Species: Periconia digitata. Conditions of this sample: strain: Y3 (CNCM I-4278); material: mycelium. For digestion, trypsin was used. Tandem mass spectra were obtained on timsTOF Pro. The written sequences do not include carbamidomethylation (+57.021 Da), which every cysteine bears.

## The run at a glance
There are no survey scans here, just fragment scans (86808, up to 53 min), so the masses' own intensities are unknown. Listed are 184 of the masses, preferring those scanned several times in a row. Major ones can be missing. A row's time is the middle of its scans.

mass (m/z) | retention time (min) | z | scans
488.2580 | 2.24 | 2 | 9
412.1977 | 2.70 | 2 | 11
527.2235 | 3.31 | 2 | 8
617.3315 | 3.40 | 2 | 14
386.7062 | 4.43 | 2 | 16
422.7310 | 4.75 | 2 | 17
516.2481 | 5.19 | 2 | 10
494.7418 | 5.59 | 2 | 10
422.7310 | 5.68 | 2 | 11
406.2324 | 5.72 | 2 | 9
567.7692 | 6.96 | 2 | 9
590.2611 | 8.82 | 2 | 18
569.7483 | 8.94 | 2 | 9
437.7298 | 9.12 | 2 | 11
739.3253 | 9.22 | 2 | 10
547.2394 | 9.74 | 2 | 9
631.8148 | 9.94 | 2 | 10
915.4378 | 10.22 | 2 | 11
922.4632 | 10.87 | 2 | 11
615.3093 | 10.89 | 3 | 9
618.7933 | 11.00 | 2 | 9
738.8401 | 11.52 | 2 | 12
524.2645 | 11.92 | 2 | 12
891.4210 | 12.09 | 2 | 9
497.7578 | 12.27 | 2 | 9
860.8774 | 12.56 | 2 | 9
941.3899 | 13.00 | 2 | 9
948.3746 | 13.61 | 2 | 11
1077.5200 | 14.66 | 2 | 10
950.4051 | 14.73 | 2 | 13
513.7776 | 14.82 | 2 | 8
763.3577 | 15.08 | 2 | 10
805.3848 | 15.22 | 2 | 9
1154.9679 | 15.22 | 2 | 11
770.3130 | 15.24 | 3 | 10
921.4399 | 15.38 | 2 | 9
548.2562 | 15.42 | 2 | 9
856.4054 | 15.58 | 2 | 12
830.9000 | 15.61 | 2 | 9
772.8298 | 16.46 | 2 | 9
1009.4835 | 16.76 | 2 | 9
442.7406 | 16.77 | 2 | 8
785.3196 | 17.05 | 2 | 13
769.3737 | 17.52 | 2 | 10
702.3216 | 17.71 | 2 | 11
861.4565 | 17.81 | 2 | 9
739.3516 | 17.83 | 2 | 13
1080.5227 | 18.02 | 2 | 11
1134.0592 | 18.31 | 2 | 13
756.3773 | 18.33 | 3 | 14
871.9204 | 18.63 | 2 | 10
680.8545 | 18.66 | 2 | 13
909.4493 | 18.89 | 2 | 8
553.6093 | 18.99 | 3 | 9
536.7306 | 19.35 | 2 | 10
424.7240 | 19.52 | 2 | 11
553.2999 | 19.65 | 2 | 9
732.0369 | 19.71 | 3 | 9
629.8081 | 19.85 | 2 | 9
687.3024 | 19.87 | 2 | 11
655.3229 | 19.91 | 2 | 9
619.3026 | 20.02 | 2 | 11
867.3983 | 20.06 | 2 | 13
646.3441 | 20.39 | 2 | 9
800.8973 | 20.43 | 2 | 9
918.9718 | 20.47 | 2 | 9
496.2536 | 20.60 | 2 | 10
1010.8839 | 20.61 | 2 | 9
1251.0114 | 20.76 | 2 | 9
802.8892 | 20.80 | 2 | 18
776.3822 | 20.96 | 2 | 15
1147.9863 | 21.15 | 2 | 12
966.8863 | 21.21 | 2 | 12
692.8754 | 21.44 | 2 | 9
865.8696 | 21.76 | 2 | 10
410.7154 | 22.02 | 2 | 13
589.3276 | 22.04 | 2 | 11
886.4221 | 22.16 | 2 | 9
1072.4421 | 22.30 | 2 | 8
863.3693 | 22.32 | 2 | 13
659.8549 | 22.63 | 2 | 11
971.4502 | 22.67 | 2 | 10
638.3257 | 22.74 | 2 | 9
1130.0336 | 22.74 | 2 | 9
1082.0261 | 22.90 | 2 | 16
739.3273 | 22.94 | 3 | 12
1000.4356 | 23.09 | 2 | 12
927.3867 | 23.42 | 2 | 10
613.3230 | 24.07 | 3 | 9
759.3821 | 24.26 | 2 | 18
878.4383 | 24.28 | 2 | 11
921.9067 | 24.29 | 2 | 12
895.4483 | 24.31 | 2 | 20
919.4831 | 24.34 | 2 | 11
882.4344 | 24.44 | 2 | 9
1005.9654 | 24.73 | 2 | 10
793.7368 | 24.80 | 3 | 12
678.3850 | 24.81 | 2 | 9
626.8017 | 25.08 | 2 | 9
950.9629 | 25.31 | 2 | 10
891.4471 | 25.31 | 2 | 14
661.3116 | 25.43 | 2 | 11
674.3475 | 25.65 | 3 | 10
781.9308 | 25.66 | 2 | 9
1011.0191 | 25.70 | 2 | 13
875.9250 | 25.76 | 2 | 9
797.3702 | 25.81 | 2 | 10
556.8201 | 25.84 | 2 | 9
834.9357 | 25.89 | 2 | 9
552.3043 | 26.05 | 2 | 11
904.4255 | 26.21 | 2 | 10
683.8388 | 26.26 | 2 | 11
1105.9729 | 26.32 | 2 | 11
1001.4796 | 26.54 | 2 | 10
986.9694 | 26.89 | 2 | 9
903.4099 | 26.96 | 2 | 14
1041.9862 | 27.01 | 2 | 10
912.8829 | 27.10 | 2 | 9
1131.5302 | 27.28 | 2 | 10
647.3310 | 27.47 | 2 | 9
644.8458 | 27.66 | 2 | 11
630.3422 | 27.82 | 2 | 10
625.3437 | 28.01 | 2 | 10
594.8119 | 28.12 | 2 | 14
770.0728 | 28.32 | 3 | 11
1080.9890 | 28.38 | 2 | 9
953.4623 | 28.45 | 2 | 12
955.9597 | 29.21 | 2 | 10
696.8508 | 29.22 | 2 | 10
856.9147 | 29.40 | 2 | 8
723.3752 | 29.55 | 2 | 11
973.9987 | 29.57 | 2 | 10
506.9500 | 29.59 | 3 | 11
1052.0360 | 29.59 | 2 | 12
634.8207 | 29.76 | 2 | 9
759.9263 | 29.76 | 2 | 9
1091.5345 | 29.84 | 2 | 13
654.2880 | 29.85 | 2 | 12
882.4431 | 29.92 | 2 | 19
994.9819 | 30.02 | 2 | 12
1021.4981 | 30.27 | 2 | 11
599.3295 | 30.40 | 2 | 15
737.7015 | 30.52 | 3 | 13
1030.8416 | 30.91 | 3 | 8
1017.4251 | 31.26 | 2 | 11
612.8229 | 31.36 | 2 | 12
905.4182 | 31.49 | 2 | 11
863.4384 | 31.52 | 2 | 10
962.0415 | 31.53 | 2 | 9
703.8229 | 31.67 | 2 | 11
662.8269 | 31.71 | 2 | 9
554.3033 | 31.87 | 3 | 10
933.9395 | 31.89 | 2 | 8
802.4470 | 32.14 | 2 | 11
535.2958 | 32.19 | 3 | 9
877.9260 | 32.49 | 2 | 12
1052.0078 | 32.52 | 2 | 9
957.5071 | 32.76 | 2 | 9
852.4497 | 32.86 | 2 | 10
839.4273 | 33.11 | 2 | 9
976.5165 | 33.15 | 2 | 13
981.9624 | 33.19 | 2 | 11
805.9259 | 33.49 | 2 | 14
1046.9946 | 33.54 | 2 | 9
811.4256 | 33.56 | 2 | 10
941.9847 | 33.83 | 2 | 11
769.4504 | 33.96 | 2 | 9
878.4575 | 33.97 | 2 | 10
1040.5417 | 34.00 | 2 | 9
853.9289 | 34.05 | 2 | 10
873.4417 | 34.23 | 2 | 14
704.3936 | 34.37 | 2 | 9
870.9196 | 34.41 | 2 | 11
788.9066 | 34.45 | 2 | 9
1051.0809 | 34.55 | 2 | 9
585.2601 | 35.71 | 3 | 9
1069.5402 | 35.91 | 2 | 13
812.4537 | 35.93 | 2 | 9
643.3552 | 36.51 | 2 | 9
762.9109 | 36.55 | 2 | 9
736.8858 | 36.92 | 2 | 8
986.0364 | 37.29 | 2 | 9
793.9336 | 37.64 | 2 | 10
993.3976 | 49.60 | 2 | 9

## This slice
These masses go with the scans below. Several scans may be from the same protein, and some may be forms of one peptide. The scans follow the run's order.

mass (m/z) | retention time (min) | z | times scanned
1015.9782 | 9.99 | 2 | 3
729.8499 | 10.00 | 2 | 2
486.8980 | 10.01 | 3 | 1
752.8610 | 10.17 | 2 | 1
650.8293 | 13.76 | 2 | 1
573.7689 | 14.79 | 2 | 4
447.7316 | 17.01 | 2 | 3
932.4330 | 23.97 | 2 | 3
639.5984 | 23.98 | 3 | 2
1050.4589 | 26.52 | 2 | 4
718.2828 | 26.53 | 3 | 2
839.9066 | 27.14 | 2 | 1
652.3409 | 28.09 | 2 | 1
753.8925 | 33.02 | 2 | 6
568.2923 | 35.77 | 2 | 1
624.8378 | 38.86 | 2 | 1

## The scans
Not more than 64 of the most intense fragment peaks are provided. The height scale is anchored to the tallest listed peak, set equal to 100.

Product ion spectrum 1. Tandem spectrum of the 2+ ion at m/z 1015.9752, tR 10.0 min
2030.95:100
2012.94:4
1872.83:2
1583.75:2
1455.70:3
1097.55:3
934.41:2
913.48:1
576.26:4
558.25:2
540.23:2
Peptide: ASTTSQPSSSPSPAAGGNTPTK
Chance of being right: 60%
Competing matches: other, probability 40%
From: Presequence translocated-associated motor subunit PAM17 (PDIGIT_LOCUS14681, A0A9W4UTE1), if the peptide is right
Annotation: 558.25 b6-H2O, 576.26 b6, 913.48 y10, 934.41 b10, 1097.55 y12, 1455.70 y16, 1583.75 y17, 2030.95 precursor

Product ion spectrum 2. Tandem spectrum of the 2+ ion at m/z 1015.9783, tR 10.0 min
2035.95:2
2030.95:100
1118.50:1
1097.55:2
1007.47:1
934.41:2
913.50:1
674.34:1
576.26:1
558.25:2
Peptide: ASTTSQPSSSPSPAAGGNTPTK
Chance of being right: 60%
Competing matches: other, probability 40%
From: Presequence translocated-associated motor subunit PAM17 (PDIGIT_LOCUS14681, A0A9W4UTE1), if the peptide is right
Annotation: 558.25 b6-H2O, 576.26 b6, 674.34 y7, 934.41 b10, 1007.47 precursor-NH3^2, 1097.55 y12, 1118.50 b12, 2030.95 precursor

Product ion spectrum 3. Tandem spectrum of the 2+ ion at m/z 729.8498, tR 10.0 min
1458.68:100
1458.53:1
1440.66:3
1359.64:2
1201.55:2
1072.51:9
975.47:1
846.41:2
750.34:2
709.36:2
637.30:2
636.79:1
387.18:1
Peptide: VSAEPEHGSVQYR
Chance of being right: 99%
Competing matches: none in contention
From: ferric-chelate reductase (NADPH) (PDIGIT_LOCUS12395, A0A9W4XP79)
Annotation: 387.18 b4, 636.79 y11^2, 709.36 y6, 750.34 b7, 846.41 y7, 975.47 y8, 1072.51 y9, 1201.55 y10, 1458.68 precursor

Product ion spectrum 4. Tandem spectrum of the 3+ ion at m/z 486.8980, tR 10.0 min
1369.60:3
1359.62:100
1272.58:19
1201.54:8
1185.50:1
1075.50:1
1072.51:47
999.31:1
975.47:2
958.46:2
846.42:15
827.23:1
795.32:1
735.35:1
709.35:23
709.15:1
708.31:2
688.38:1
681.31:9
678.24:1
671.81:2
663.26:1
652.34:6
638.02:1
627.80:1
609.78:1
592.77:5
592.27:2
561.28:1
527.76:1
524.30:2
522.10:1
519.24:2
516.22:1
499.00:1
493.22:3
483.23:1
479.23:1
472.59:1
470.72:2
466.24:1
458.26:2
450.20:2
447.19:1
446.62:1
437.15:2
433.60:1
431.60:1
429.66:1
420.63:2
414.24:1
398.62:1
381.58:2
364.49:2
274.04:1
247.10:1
The same neutral mass as scan 3, at another charge and at about the same time. Shared peaks include that scan's y6, y7, y8, y9 and y10.
Peptide: VSAEPEHGSVQYR
Chance of being right: 99%
Competing matches: none in contention
From: ferric-chelate reductase (NADPH) (PDIGIT_LOCUS12395, A0A9W4XP79)
Annotation: 466.24 y3, 479.23 y8-H2O^2, 527.76 y9-H2O^2, 592.27 y10-H2O^2, 592.77 y10-NH3^2, 627.80 y11-H2O^2, 652.34 y5, 671.81 y12-NH3^2, 709.35 y6, 846.42 y7, 958.46 y8-NH3, 975.47 y8, 1072.51 y9, 1201.54 y10, 1272.58 y11, 1359.62 y12

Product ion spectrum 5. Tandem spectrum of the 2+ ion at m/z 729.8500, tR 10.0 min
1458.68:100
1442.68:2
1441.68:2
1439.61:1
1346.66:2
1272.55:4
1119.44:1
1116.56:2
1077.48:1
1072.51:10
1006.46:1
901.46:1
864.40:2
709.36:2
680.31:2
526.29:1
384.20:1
Peptide: VSAEPEHGSVQYR
Chance of being right: 90%
Competing matches: none in contention
From: ferric-chelate reductase (NADPH) (PDIGIT_LOCUS12395, A0A9W4XP79)
Annotation: 680.31 y12^2, 709.36 y6, 1072.51 y9

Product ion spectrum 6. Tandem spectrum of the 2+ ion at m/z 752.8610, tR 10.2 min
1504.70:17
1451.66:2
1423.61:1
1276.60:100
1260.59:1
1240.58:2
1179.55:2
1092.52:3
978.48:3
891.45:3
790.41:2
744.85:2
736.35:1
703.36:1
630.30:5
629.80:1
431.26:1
Peptide: EVPSNSTSNSAGLNK
Chance of being right: 99%
Competing matches: none in contention
From: ferric-chelate reductase (NADPH) (PDIGIT_LOCUS12395, A0A9W4XP79)
Annotation: 431.26 y4, 629.80 y13-H2O^2, 630.30 y13-NH3^2, 703.36 y7, 790.41 y8, 891.45 y9, 978.48 y10, 1092.52 y11, 1179.55 y12, 1276.60 y13

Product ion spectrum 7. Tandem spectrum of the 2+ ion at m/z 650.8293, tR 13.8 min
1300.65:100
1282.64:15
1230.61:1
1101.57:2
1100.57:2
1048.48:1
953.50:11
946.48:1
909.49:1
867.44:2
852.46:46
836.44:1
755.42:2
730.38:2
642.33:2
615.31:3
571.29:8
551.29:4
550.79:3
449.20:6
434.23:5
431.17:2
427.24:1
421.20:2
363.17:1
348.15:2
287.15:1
Peptide: AEFTPLAHGTTR
Chance of being right: 99%
Competing matches: none in contention
From: ferric-chelate reductase (NADPH) (PDIGIT_LOCUS12395, A0A9W4XP79)
Annotation: 348.15 b3, 421.20 a4, 434.23 y4, 449.20 b4, 550.79 y10^2, 571.29 y5, 615.31 y11^2, 642.33 y6, 730.38 b7, 755.42 y7, 852.46 y8, 867.44 b8, 953.50 y9, 1100.57 y10, 1101.57 y10 13C, 1300.65 precursor

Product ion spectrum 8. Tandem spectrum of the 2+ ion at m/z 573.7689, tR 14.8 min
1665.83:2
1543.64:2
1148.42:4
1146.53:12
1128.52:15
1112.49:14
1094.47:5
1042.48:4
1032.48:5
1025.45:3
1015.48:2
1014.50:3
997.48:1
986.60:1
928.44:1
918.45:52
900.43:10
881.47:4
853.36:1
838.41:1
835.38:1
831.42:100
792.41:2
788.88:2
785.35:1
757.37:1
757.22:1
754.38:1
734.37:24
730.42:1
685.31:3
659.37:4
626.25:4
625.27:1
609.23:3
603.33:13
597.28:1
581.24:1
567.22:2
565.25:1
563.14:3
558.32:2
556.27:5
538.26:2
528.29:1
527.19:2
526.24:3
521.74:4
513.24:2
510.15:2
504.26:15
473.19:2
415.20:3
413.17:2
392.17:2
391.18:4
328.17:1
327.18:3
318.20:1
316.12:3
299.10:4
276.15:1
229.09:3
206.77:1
Peptide: NNSPMVIDEK
Chance of being right: 99%
Competing matches: none in contention
From: ferric-chelate reductase (NADPH) (PDIGIT_LOCUS12395, A0A9W4XP79)
Annotation: 229.09 b2, 276.15 y2, 316.12 b3, 328.17 int(PMV), 391.18 y3, 415.20 int(SPMV), 504.26 y4, 527.19 b5-NH3, 556.27 int(PMVID), 603.33 y5, 625.27 b6-H2O, 626.25 b6-NH3, 685.31 int(PMVIDE), 734.37 y6, 831.42 y7, 918.45 y8, 1146.53 precursor

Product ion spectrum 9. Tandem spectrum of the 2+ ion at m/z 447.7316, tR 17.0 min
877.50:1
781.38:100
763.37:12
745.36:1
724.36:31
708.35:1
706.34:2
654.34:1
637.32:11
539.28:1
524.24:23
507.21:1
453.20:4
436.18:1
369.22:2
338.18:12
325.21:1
Peptide: IGSLADYR
Chance of being right: 99%
Competing matches: none in contention
From: Presequence translocated-associated motor subunit PAM17 (PDIGIT_LOCUS14681, A0A9W4UTE1)
Annotation: 338.18 y2, 436.18 y3-NH3, 453.20 y3, 507.21 y4-NH3, 524.24 y4, 539.28 b6-H2O, 637.32 y5, 706.34 y6-H2O, 724.36 y6, 763.37 y7-H2O, 781.38 y7

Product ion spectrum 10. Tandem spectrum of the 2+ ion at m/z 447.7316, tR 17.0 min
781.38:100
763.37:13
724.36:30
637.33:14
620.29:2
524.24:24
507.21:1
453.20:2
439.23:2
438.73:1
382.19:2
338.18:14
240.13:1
Same precursor as scan 9 and at about the same time. The peaks in common include scan 9's y2, y3, y4, y5, y6 and y7.
Peptide: IGSLADYR
Chance of being right: 99%
Competing matches: none in contention
From: Presequence translocated-associated motor subunit PAM17 (PDIGIT_LOCUS14681, A0A9W4UTE1)
Annotation: 240.13 b3-H2O, 338.18 y2, 382.19 y7-H2O^2, 438.73 precursor-H2O^2, 453.20 y3, 507.21 y4-NH3, 524.24 y4, 620.29 y5-NH3, 637.33 y5, 724.36 y6, 763.37 y7-H2O, 781.38 y7

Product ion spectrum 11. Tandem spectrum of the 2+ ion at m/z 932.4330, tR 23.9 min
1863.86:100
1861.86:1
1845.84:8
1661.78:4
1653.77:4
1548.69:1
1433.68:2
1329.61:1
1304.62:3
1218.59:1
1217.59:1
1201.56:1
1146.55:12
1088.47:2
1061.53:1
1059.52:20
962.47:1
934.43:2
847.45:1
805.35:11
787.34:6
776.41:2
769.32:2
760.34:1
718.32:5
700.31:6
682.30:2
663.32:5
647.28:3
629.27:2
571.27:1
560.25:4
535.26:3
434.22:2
Peptide: TTIDESASPDAIQTVCR
Chance of being right: 99%
Competing matches: none in contention
From: ferric-chelate reductase (NADPH) (PDIGIT_LOCUS12395, A0A9W4XP79)
Annotation: 434.22 y3, 535.26 y4, 560.25 b5, 629.27 b6-H2O, 647.28 b6, 663.32 y5, 700.31 b7-H2O, 718.32 b7, 776.41 y6, 787.34 b8-H2O, 805.35 b8, 847.45 y7, 962.47 y8, 1059.52 y9, 1088.47 b11, 1146.55 y10, 1201.56 b12, 1217.59 y11, 1218.59 y11 13C, 1304.62 y12, 1329.61 b13, 1433.68 y13, 1548.69 y14, 1661.78 y15, 1863.86 precursor

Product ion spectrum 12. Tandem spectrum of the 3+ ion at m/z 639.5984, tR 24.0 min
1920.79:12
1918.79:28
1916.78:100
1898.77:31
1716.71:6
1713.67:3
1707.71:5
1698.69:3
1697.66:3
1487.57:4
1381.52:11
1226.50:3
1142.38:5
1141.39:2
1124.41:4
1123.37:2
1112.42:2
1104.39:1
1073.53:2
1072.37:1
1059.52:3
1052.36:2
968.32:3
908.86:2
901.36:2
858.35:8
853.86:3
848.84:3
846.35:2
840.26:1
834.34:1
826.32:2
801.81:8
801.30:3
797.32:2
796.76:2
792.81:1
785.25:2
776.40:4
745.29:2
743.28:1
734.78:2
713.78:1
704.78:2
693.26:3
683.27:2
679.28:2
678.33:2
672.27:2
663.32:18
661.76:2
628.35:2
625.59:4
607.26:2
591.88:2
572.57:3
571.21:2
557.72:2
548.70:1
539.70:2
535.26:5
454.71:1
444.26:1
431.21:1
Peptide: TTIDESASPDAIQTVCR, carrying an iron(III) ion in place of three protons (+52.911 Da) at an undetermined site
Chance of being right: 40%
Competing matches: other, probability 60%
From: ferric-chelate reductase (NADPH) (PDIGIT_LOCUS12395, A0A9W4XP79), if the peptide is right
Annotation: 431.21 b4, 535.26 y4, 663.32 y5, 679.28 y12^2, 734.78 y13-H2O^2, 776.40 y6, 801.30 y14^2, 848.84 y15-H2O^2, 1112.42 y9, 1123.37 b11-H2O, 1141.39 b11, 1697.66 y15-NH3, 1916.78 precursor

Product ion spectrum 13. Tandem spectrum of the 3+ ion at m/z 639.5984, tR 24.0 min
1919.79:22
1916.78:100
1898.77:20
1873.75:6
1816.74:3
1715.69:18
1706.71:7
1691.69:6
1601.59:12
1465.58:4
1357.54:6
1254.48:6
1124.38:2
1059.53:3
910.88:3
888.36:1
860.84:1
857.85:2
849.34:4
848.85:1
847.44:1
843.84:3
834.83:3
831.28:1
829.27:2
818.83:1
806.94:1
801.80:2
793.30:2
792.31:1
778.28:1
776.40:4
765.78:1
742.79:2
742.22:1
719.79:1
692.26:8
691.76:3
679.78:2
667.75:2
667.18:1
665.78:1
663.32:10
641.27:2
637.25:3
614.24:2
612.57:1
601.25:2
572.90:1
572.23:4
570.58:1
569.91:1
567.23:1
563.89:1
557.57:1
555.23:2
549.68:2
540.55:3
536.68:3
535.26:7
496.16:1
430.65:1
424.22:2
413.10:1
Peptide: TTIDESASPDAIQTVCR, carrying an iron(III) ion in place of three protons (+52.911 Da) at an undetermined site
Chance of being right: 40%
Competing matches: other, probability 60%
From: ferric-chelate reductase (NADPH) (PDIGIT_LOCUS12395, A0A9W4XP79), if the peptide is right
Annotation: 424.22 y7^2, 535.26 y4, 572.23 y15^3, 663.32 y5, 776.40 y6, 792.31 y14-H2O^2, 847.44 y7, 848.85 y15-H2O^2, 849.34 y15-NH3^2, 857.85 y15^2, 1254.48 b12, 1357.54 y12, 1465.58 b14-H2O, 1601.59 y14, 1916.78 precursor

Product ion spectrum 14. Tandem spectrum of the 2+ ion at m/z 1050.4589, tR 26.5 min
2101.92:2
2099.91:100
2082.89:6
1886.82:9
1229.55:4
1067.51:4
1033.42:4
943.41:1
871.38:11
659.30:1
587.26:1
Peptide: VDPTSSSMNNPVPDYYGEK
Chance of being right: 90%
Competing matches: none in contention
From: Presequence translocated-associated motor subunit PAM17 (PDIGIT_LOCUS14681, A0A9W4UTE1)
Annotation: 587.26 b6, 659.30 y5, 871.38 y7, 943.41 y17^2, 1033.42 b10, 1067.51 y9, 1229.55 b12, 2099.91 precursor

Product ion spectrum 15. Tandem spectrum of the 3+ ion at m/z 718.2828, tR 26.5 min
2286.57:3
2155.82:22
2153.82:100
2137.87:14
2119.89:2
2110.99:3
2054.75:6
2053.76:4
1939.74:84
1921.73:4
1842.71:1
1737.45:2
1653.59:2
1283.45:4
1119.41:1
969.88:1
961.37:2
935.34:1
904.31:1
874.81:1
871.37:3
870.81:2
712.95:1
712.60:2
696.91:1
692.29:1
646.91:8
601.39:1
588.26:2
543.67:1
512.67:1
Peptide: VDPTSSSMNNPVPDYYGEK with an iron(III) ion in place of three protons (+52.911 Da); the site is not settled
Chance of being right: 40%
Competing matches: other, probability 60%
From: Presequence translocated-associated motor subunit PAM17 (PDIGIT_LOCUS14681, A0A9W4UTE1), if the peptide is right
Annotation: 646.91 y17^3, 712.60 precursor-NH3^3, 870.81 y15^2, 961.37 y17-NH3^2, 969.88 y17^2, 1653.59 y14, 1921.73 y17-NH3, 2053.76 y18, 2054.75 y18 13C

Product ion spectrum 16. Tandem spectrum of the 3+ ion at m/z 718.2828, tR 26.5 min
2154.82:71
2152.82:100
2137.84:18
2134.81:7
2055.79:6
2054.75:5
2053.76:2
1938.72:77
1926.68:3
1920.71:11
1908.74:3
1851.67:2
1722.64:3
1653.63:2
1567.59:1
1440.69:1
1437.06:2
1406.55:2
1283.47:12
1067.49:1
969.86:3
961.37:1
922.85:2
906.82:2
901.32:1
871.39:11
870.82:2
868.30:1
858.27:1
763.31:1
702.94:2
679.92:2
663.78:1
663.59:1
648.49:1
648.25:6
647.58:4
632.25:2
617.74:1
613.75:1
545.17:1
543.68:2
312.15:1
Peptide: unassigned

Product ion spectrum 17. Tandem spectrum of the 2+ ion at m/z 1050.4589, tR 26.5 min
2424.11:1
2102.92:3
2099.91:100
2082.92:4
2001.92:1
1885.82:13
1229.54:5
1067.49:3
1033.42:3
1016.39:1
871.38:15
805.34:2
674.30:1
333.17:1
Same precursor as scan 14 and at about the same time. Shared peaks include scan 14's b10, b12, y7 and y9.
Peptide: VDPTSSSMNNPVPDYYGEK
Chance of being right: 90%
Competing matches: none in contention
From: Presequence translocated-associated motor subunit PAM17 (PDIGIT_LOCUS14681, A0A9W4UTE1)
Annotation: 333.17 y3, 674.30 b7, 805.34 b8, 871.38 y7, 1016.39 b10-NH3, 1033.42 b10, 1067.49 y9, 1229.54 b12, 1885.82 y17, 2099.91 precursor

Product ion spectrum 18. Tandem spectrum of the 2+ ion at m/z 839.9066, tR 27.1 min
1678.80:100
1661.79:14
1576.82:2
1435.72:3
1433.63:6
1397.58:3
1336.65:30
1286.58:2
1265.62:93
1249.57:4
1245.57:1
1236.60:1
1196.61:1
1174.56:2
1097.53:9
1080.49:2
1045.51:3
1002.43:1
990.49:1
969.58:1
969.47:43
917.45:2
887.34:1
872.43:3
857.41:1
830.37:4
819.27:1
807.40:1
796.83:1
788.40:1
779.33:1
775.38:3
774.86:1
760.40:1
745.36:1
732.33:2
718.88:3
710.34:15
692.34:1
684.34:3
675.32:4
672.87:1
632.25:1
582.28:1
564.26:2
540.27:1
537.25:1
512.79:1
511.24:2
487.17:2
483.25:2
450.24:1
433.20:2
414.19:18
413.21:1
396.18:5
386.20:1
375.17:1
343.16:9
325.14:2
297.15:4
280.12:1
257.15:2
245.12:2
Peptide: ENVAPAQPSTSFFQR
Chance of being right: 99%
Competing matches: none in contention
From: ferric-chelate reductase (NADPH) (PDIGIT_LOCUS12395, A0A9W4XP79)
Annotation: 325.14 b3-H2O, 343.16 b3, 386.20 a4, 396.18 b4-H2O, 414.19 b4, 450.24 y3, 483.25 a5, 511.24 b5, 540.27 y9-H2O^2, 564.26 b6-H2O, 582.28 b6, 684.34 y5, 692.34 b7-H2O, 710.34 b7, 775.38 y14^2, 807.40 b8, 872.43 y7, 969.47 y8, 1080.49 y9-NH3, 1097.53 y9, 1265.62 y11, 1336.65 y12, 1435.72 y13, 1678.80 precursor

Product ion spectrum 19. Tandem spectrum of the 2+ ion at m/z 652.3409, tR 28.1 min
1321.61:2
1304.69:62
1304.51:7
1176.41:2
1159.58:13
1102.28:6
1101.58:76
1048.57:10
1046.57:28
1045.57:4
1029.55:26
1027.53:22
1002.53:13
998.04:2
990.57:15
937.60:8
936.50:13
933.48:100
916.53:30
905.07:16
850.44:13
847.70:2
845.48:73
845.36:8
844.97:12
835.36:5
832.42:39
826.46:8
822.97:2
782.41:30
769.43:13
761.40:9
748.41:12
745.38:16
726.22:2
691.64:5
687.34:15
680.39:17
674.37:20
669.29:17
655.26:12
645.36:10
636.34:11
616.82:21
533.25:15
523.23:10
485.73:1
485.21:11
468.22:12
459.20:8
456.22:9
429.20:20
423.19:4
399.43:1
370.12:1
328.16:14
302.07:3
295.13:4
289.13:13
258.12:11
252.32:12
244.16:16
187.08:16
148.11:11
Peptide: AMGGAAPLIDYPK
Chance of being right: 60%
Competing matches: AWLTAQQNLMK, probability 15%; other, probability 25%
The evidence is split between these peptides.
From: ferric-chelate reductase (NADPH) (PDIGIT_LOCUS12395, A0A9W4XP79), if the peptide is right
Annotation (first sequence): 244.16 y2, 459.20 b6, 616.82 y12^2, 748.41 y6, 782.41 b9, 845.48 y7, 916.53 y8, 1027.53 y10-NH3, 1101.58 y11

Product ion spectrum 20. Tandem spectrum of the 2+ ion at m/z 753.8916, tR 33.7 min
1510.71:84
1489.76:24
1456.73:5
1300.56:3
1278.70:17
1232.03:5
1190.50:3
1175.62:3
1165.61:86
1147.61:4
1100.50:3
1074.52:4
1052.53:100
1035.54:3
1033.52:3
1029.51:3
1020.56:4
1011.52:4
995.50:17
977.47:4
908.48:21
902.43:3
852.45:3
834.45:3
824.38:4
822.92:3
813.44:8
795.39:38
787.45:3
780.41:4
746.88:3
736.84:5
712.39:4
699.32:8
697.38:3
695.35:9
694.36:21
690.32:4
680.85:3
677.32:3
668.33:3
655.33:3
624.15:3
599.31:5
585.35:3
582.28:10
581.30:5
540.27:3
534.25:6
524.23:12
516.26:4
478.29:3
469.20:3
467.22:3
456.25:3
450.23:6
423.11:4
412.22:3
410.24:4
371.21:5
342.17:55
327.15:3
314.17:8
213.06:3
Peptide: NNIIGSLTGIGYER
Chance of being right: 99%
Competing matches: none in contention
From: ferric-chelate reductase (NADPH) (PDIGIT_LOCUS12395, A0A9W4XP79)
Annotation: 314.17 a3, 342.17 b3, 467.22 y3, 524.23 y4, 581.30 b6-H2O, 582.28 b6-NH3, 599.31 b6, 677.32 y6-NH3, 694.36 y6, 712.39 b7, 795.39 y7, 813.44 b8, 852.45 b9-H2O, 908.48 y8, 995.50 y9, 1052.53 y10, 1147.61 y11-H2O, 1165.61 y11, 1278.70 y12

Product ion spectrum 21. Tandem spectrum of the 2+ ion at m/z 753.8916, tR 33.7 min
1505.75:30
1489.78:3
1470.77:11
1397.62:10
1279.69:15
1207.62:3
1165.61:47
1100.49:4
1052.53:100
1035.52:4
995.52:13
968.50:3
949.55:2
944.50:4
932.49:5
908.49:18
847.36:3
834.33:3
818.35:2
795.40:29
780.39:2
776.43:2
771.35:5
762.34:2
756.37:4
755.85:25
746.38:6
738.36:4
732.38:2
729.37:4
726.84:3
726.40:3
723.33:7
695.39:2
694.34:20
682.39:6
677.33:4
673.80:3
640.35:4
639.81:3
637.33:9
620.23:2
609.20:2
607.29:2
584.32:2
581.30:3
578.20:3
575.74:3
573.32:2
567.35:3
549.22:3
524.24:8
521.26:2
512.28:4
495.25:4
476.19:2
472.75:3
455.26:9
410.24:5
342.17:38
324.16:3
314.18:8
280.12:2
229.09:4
Same precursor as scan 20 and at about the same time. Shared peaks include that scan's b3, y4, y7, y8, y9, y10 and y11.
Peptide: NNIIGSLTGIGYER
Chance of being right: 99%
Competing matches: none in contention
From: ferric-chelate reductase (NADPH) (PDIGIT_LOCUS12395, A0A9W4XP79)
Annotation: 229.09 b2, 314.18 a3, 342.17 b3, 455.26 b4, 495.25 b5-NH3, 512.28 b5, 524.24 y4, 581.30 b6-H2O, 637.33 y5, 677.33 y6-NH3, 694.34 y6, 795.40 y7, 908.49 y8, 995.52 y9, 1035.52 y10-NH3, 1052.53 y10, 1165.61 y11

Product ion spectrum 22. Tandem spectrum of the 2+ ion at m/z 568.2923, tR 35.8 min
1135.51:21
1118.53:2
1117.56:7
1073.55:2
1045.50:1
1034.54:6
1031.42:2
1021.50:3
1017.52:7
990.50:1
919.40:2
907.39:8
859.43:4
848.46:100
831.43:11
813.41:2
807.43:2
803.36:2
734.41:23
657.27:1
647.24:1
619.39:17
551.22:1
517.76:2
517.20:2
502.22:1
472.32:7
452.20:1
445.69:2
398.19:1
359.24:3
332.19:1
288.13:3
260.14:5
Peptide: TWNDFLALR
Chance of being right: 99%
Competing matches: none in contention
From: Presequence translocated-associated motor subunit PAM17 (PDIGIT_LOCUS14681, A0A9W4UTE1)
Annotation: 260.14 a2, 288.13 b2, 359.24 y3, 472.32 y4, 517.20 b4, 619.39 y5, 647.24 b5-NH3, 734.41 y6, 831.43 y7-NH3, 848.46 y7, 1017.52 y8-NH3, 1034.54 y8

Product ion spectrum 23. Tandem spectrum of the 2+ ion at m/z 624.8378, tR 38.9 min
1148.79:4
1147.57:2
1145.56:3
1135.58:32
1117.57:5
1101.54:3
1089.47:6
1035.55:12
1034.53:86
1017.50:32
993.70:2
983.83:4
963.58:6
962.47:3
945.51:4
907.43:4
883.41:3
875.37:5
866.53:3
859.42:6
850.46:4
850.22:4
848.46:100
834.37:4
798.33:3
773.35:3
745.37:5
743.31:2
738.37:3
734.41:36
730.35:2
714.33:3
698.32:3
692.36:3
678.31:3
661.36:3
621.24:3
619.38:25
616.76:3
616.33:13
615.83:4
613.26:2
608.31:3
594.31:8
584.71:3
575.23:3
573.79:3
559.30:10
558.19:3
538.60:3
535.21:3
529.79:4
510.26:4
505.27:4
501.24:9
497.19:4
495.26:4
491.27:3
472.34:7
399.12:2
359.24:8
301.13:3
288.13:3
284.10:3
Against scan 22, this peptide measures about 113.09 Da heavier. Recurring here: scan 22's y3, y5, y6, y7 and y8.
Peptide: LTWNDFLALR
Chance of being right: 99%
Competing matches: none in contention
From: Presequence translocated-associated motor subunit PAM17 (PDIGIT_LOCUS14681, A0A9W4UTE1)
Annotation: 288.13 int(TW), 301.13 int(WN), 359.24 y3, 613.26 b5-NH3, 615.83 precursor-H2O^2, 619.38 y5, 734.41 y6, 848.46 y7, 1017.50 y8-NH3, 1034.53 y8, 1117.57 y9-H2O, 1135.58 y9

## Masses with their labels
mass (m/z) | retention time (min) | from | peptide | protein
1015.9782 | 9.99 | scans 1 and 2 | ASTTSQPSSSPSPAAGGNTPTK (uncertain) | Presequence translocated-associated motor subunit PAM17 (A0A9W4UTE1), if the peptide is right
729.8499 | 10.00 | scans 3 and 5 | VSAEPEHGSVQYR | ferric-chelate reductase (NADPH) (A0A9W4XP79)
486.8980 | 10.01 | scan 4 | VSAEPEHGSVQYR | ferric-chelate reductase (NADPH) (A0A9W4XP79)
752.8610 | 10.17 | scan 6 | EVPSNSTSNSAGLNK | ferric-chelate reductase (NADPH) (A0A9W4XP79)
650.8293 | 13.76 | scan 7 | AEFTPLAHGTTR | ferric-chelate reductase (NADPH) (A0A9W4XP79)
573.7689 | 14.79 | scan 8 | NNSPMVIDEK | ferric-chelate reductase (NADPH) (A0A9W4XP79)
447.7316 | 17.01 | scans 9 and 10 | IGSLADYR | Presequence translocated-associated motor subunit PAM17 (A0A9W4UTE1)
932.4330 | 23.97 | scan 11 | TTIDESASPDAIQTVCR | ferric-chelate reductase (NADPH) (A0A9W4XP79)
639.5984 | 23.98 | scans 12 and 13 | TTIDESASPDAIQTVCR and an iron(III) ion in place of three protons (+52.911 Da), position not fixed by the fragments (only a guess) | ferric-chelate reductase (NADPH) (A0A9W4XP79), if the peptide is right
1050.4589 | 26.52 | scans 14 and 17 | VDPTSSSMNNPVPDYYGEK | Presequence translocated-associated motor subunit PAM17 (A0A9W4UTE1)
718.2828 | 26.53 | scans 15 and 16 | VDPTSSSMNNPVPDYYGEK and an iron(III) ion in place of three protons (+52.911 Da), position not fixed by the fragments (only a guess) | Presequence translocated-associated motor subunit PAM17 (A0A9W4UTE1), if the peptide is right
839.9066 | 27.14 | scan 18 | ENVAPAQPSTSFFQR | ferric-chelate reductase (NADPH) (A0A9W4XP79)
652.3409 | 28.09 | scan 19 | AMGGAAPLIDYPK (uncertain) | ferric-chelate reductase (NADPH) (A0A9W4XP79), if the peptide is right
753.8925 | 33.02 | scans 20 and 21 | NNIIGSLTGIGYER | ferric-chelate reductase (NADPH) (A0A9W4XP79)
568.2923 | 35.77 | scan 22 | TWNDFLALR | Presequence translocated-associated motor subunit PAM17 (A0A9W4UTE1)
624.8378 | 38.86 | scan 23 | LTWNDFLALR | Presequence translocated-associated motor subunit PAM17 (A0A9W4UTE1)

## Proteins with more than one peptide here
- Scans 3, 4, 5, 6, 7, 8, 11, 18, 20 and 21: 7 peptides of ferric-chelate reductase (NADPH) (PDIGIT_LOCUS12395, A0A9W4XP79). These scans cover residues 157-170, 309-320, 441-455, 536-558, 572-586 and 593-609 of its 719 residues. Scans 12, 13 and 19 may belong here too.
- Scans 9, 10, 14, 17, 22 and 23: 4 peptides of Presequence translocated-associated motor subunit PAM17 (PDIGIT_LOCUS14681, A0A9W4UTE1). These scans cover residues 91-100 and 197-223 of its 243 residues. Scans 1, 2 and 15 may belong here too.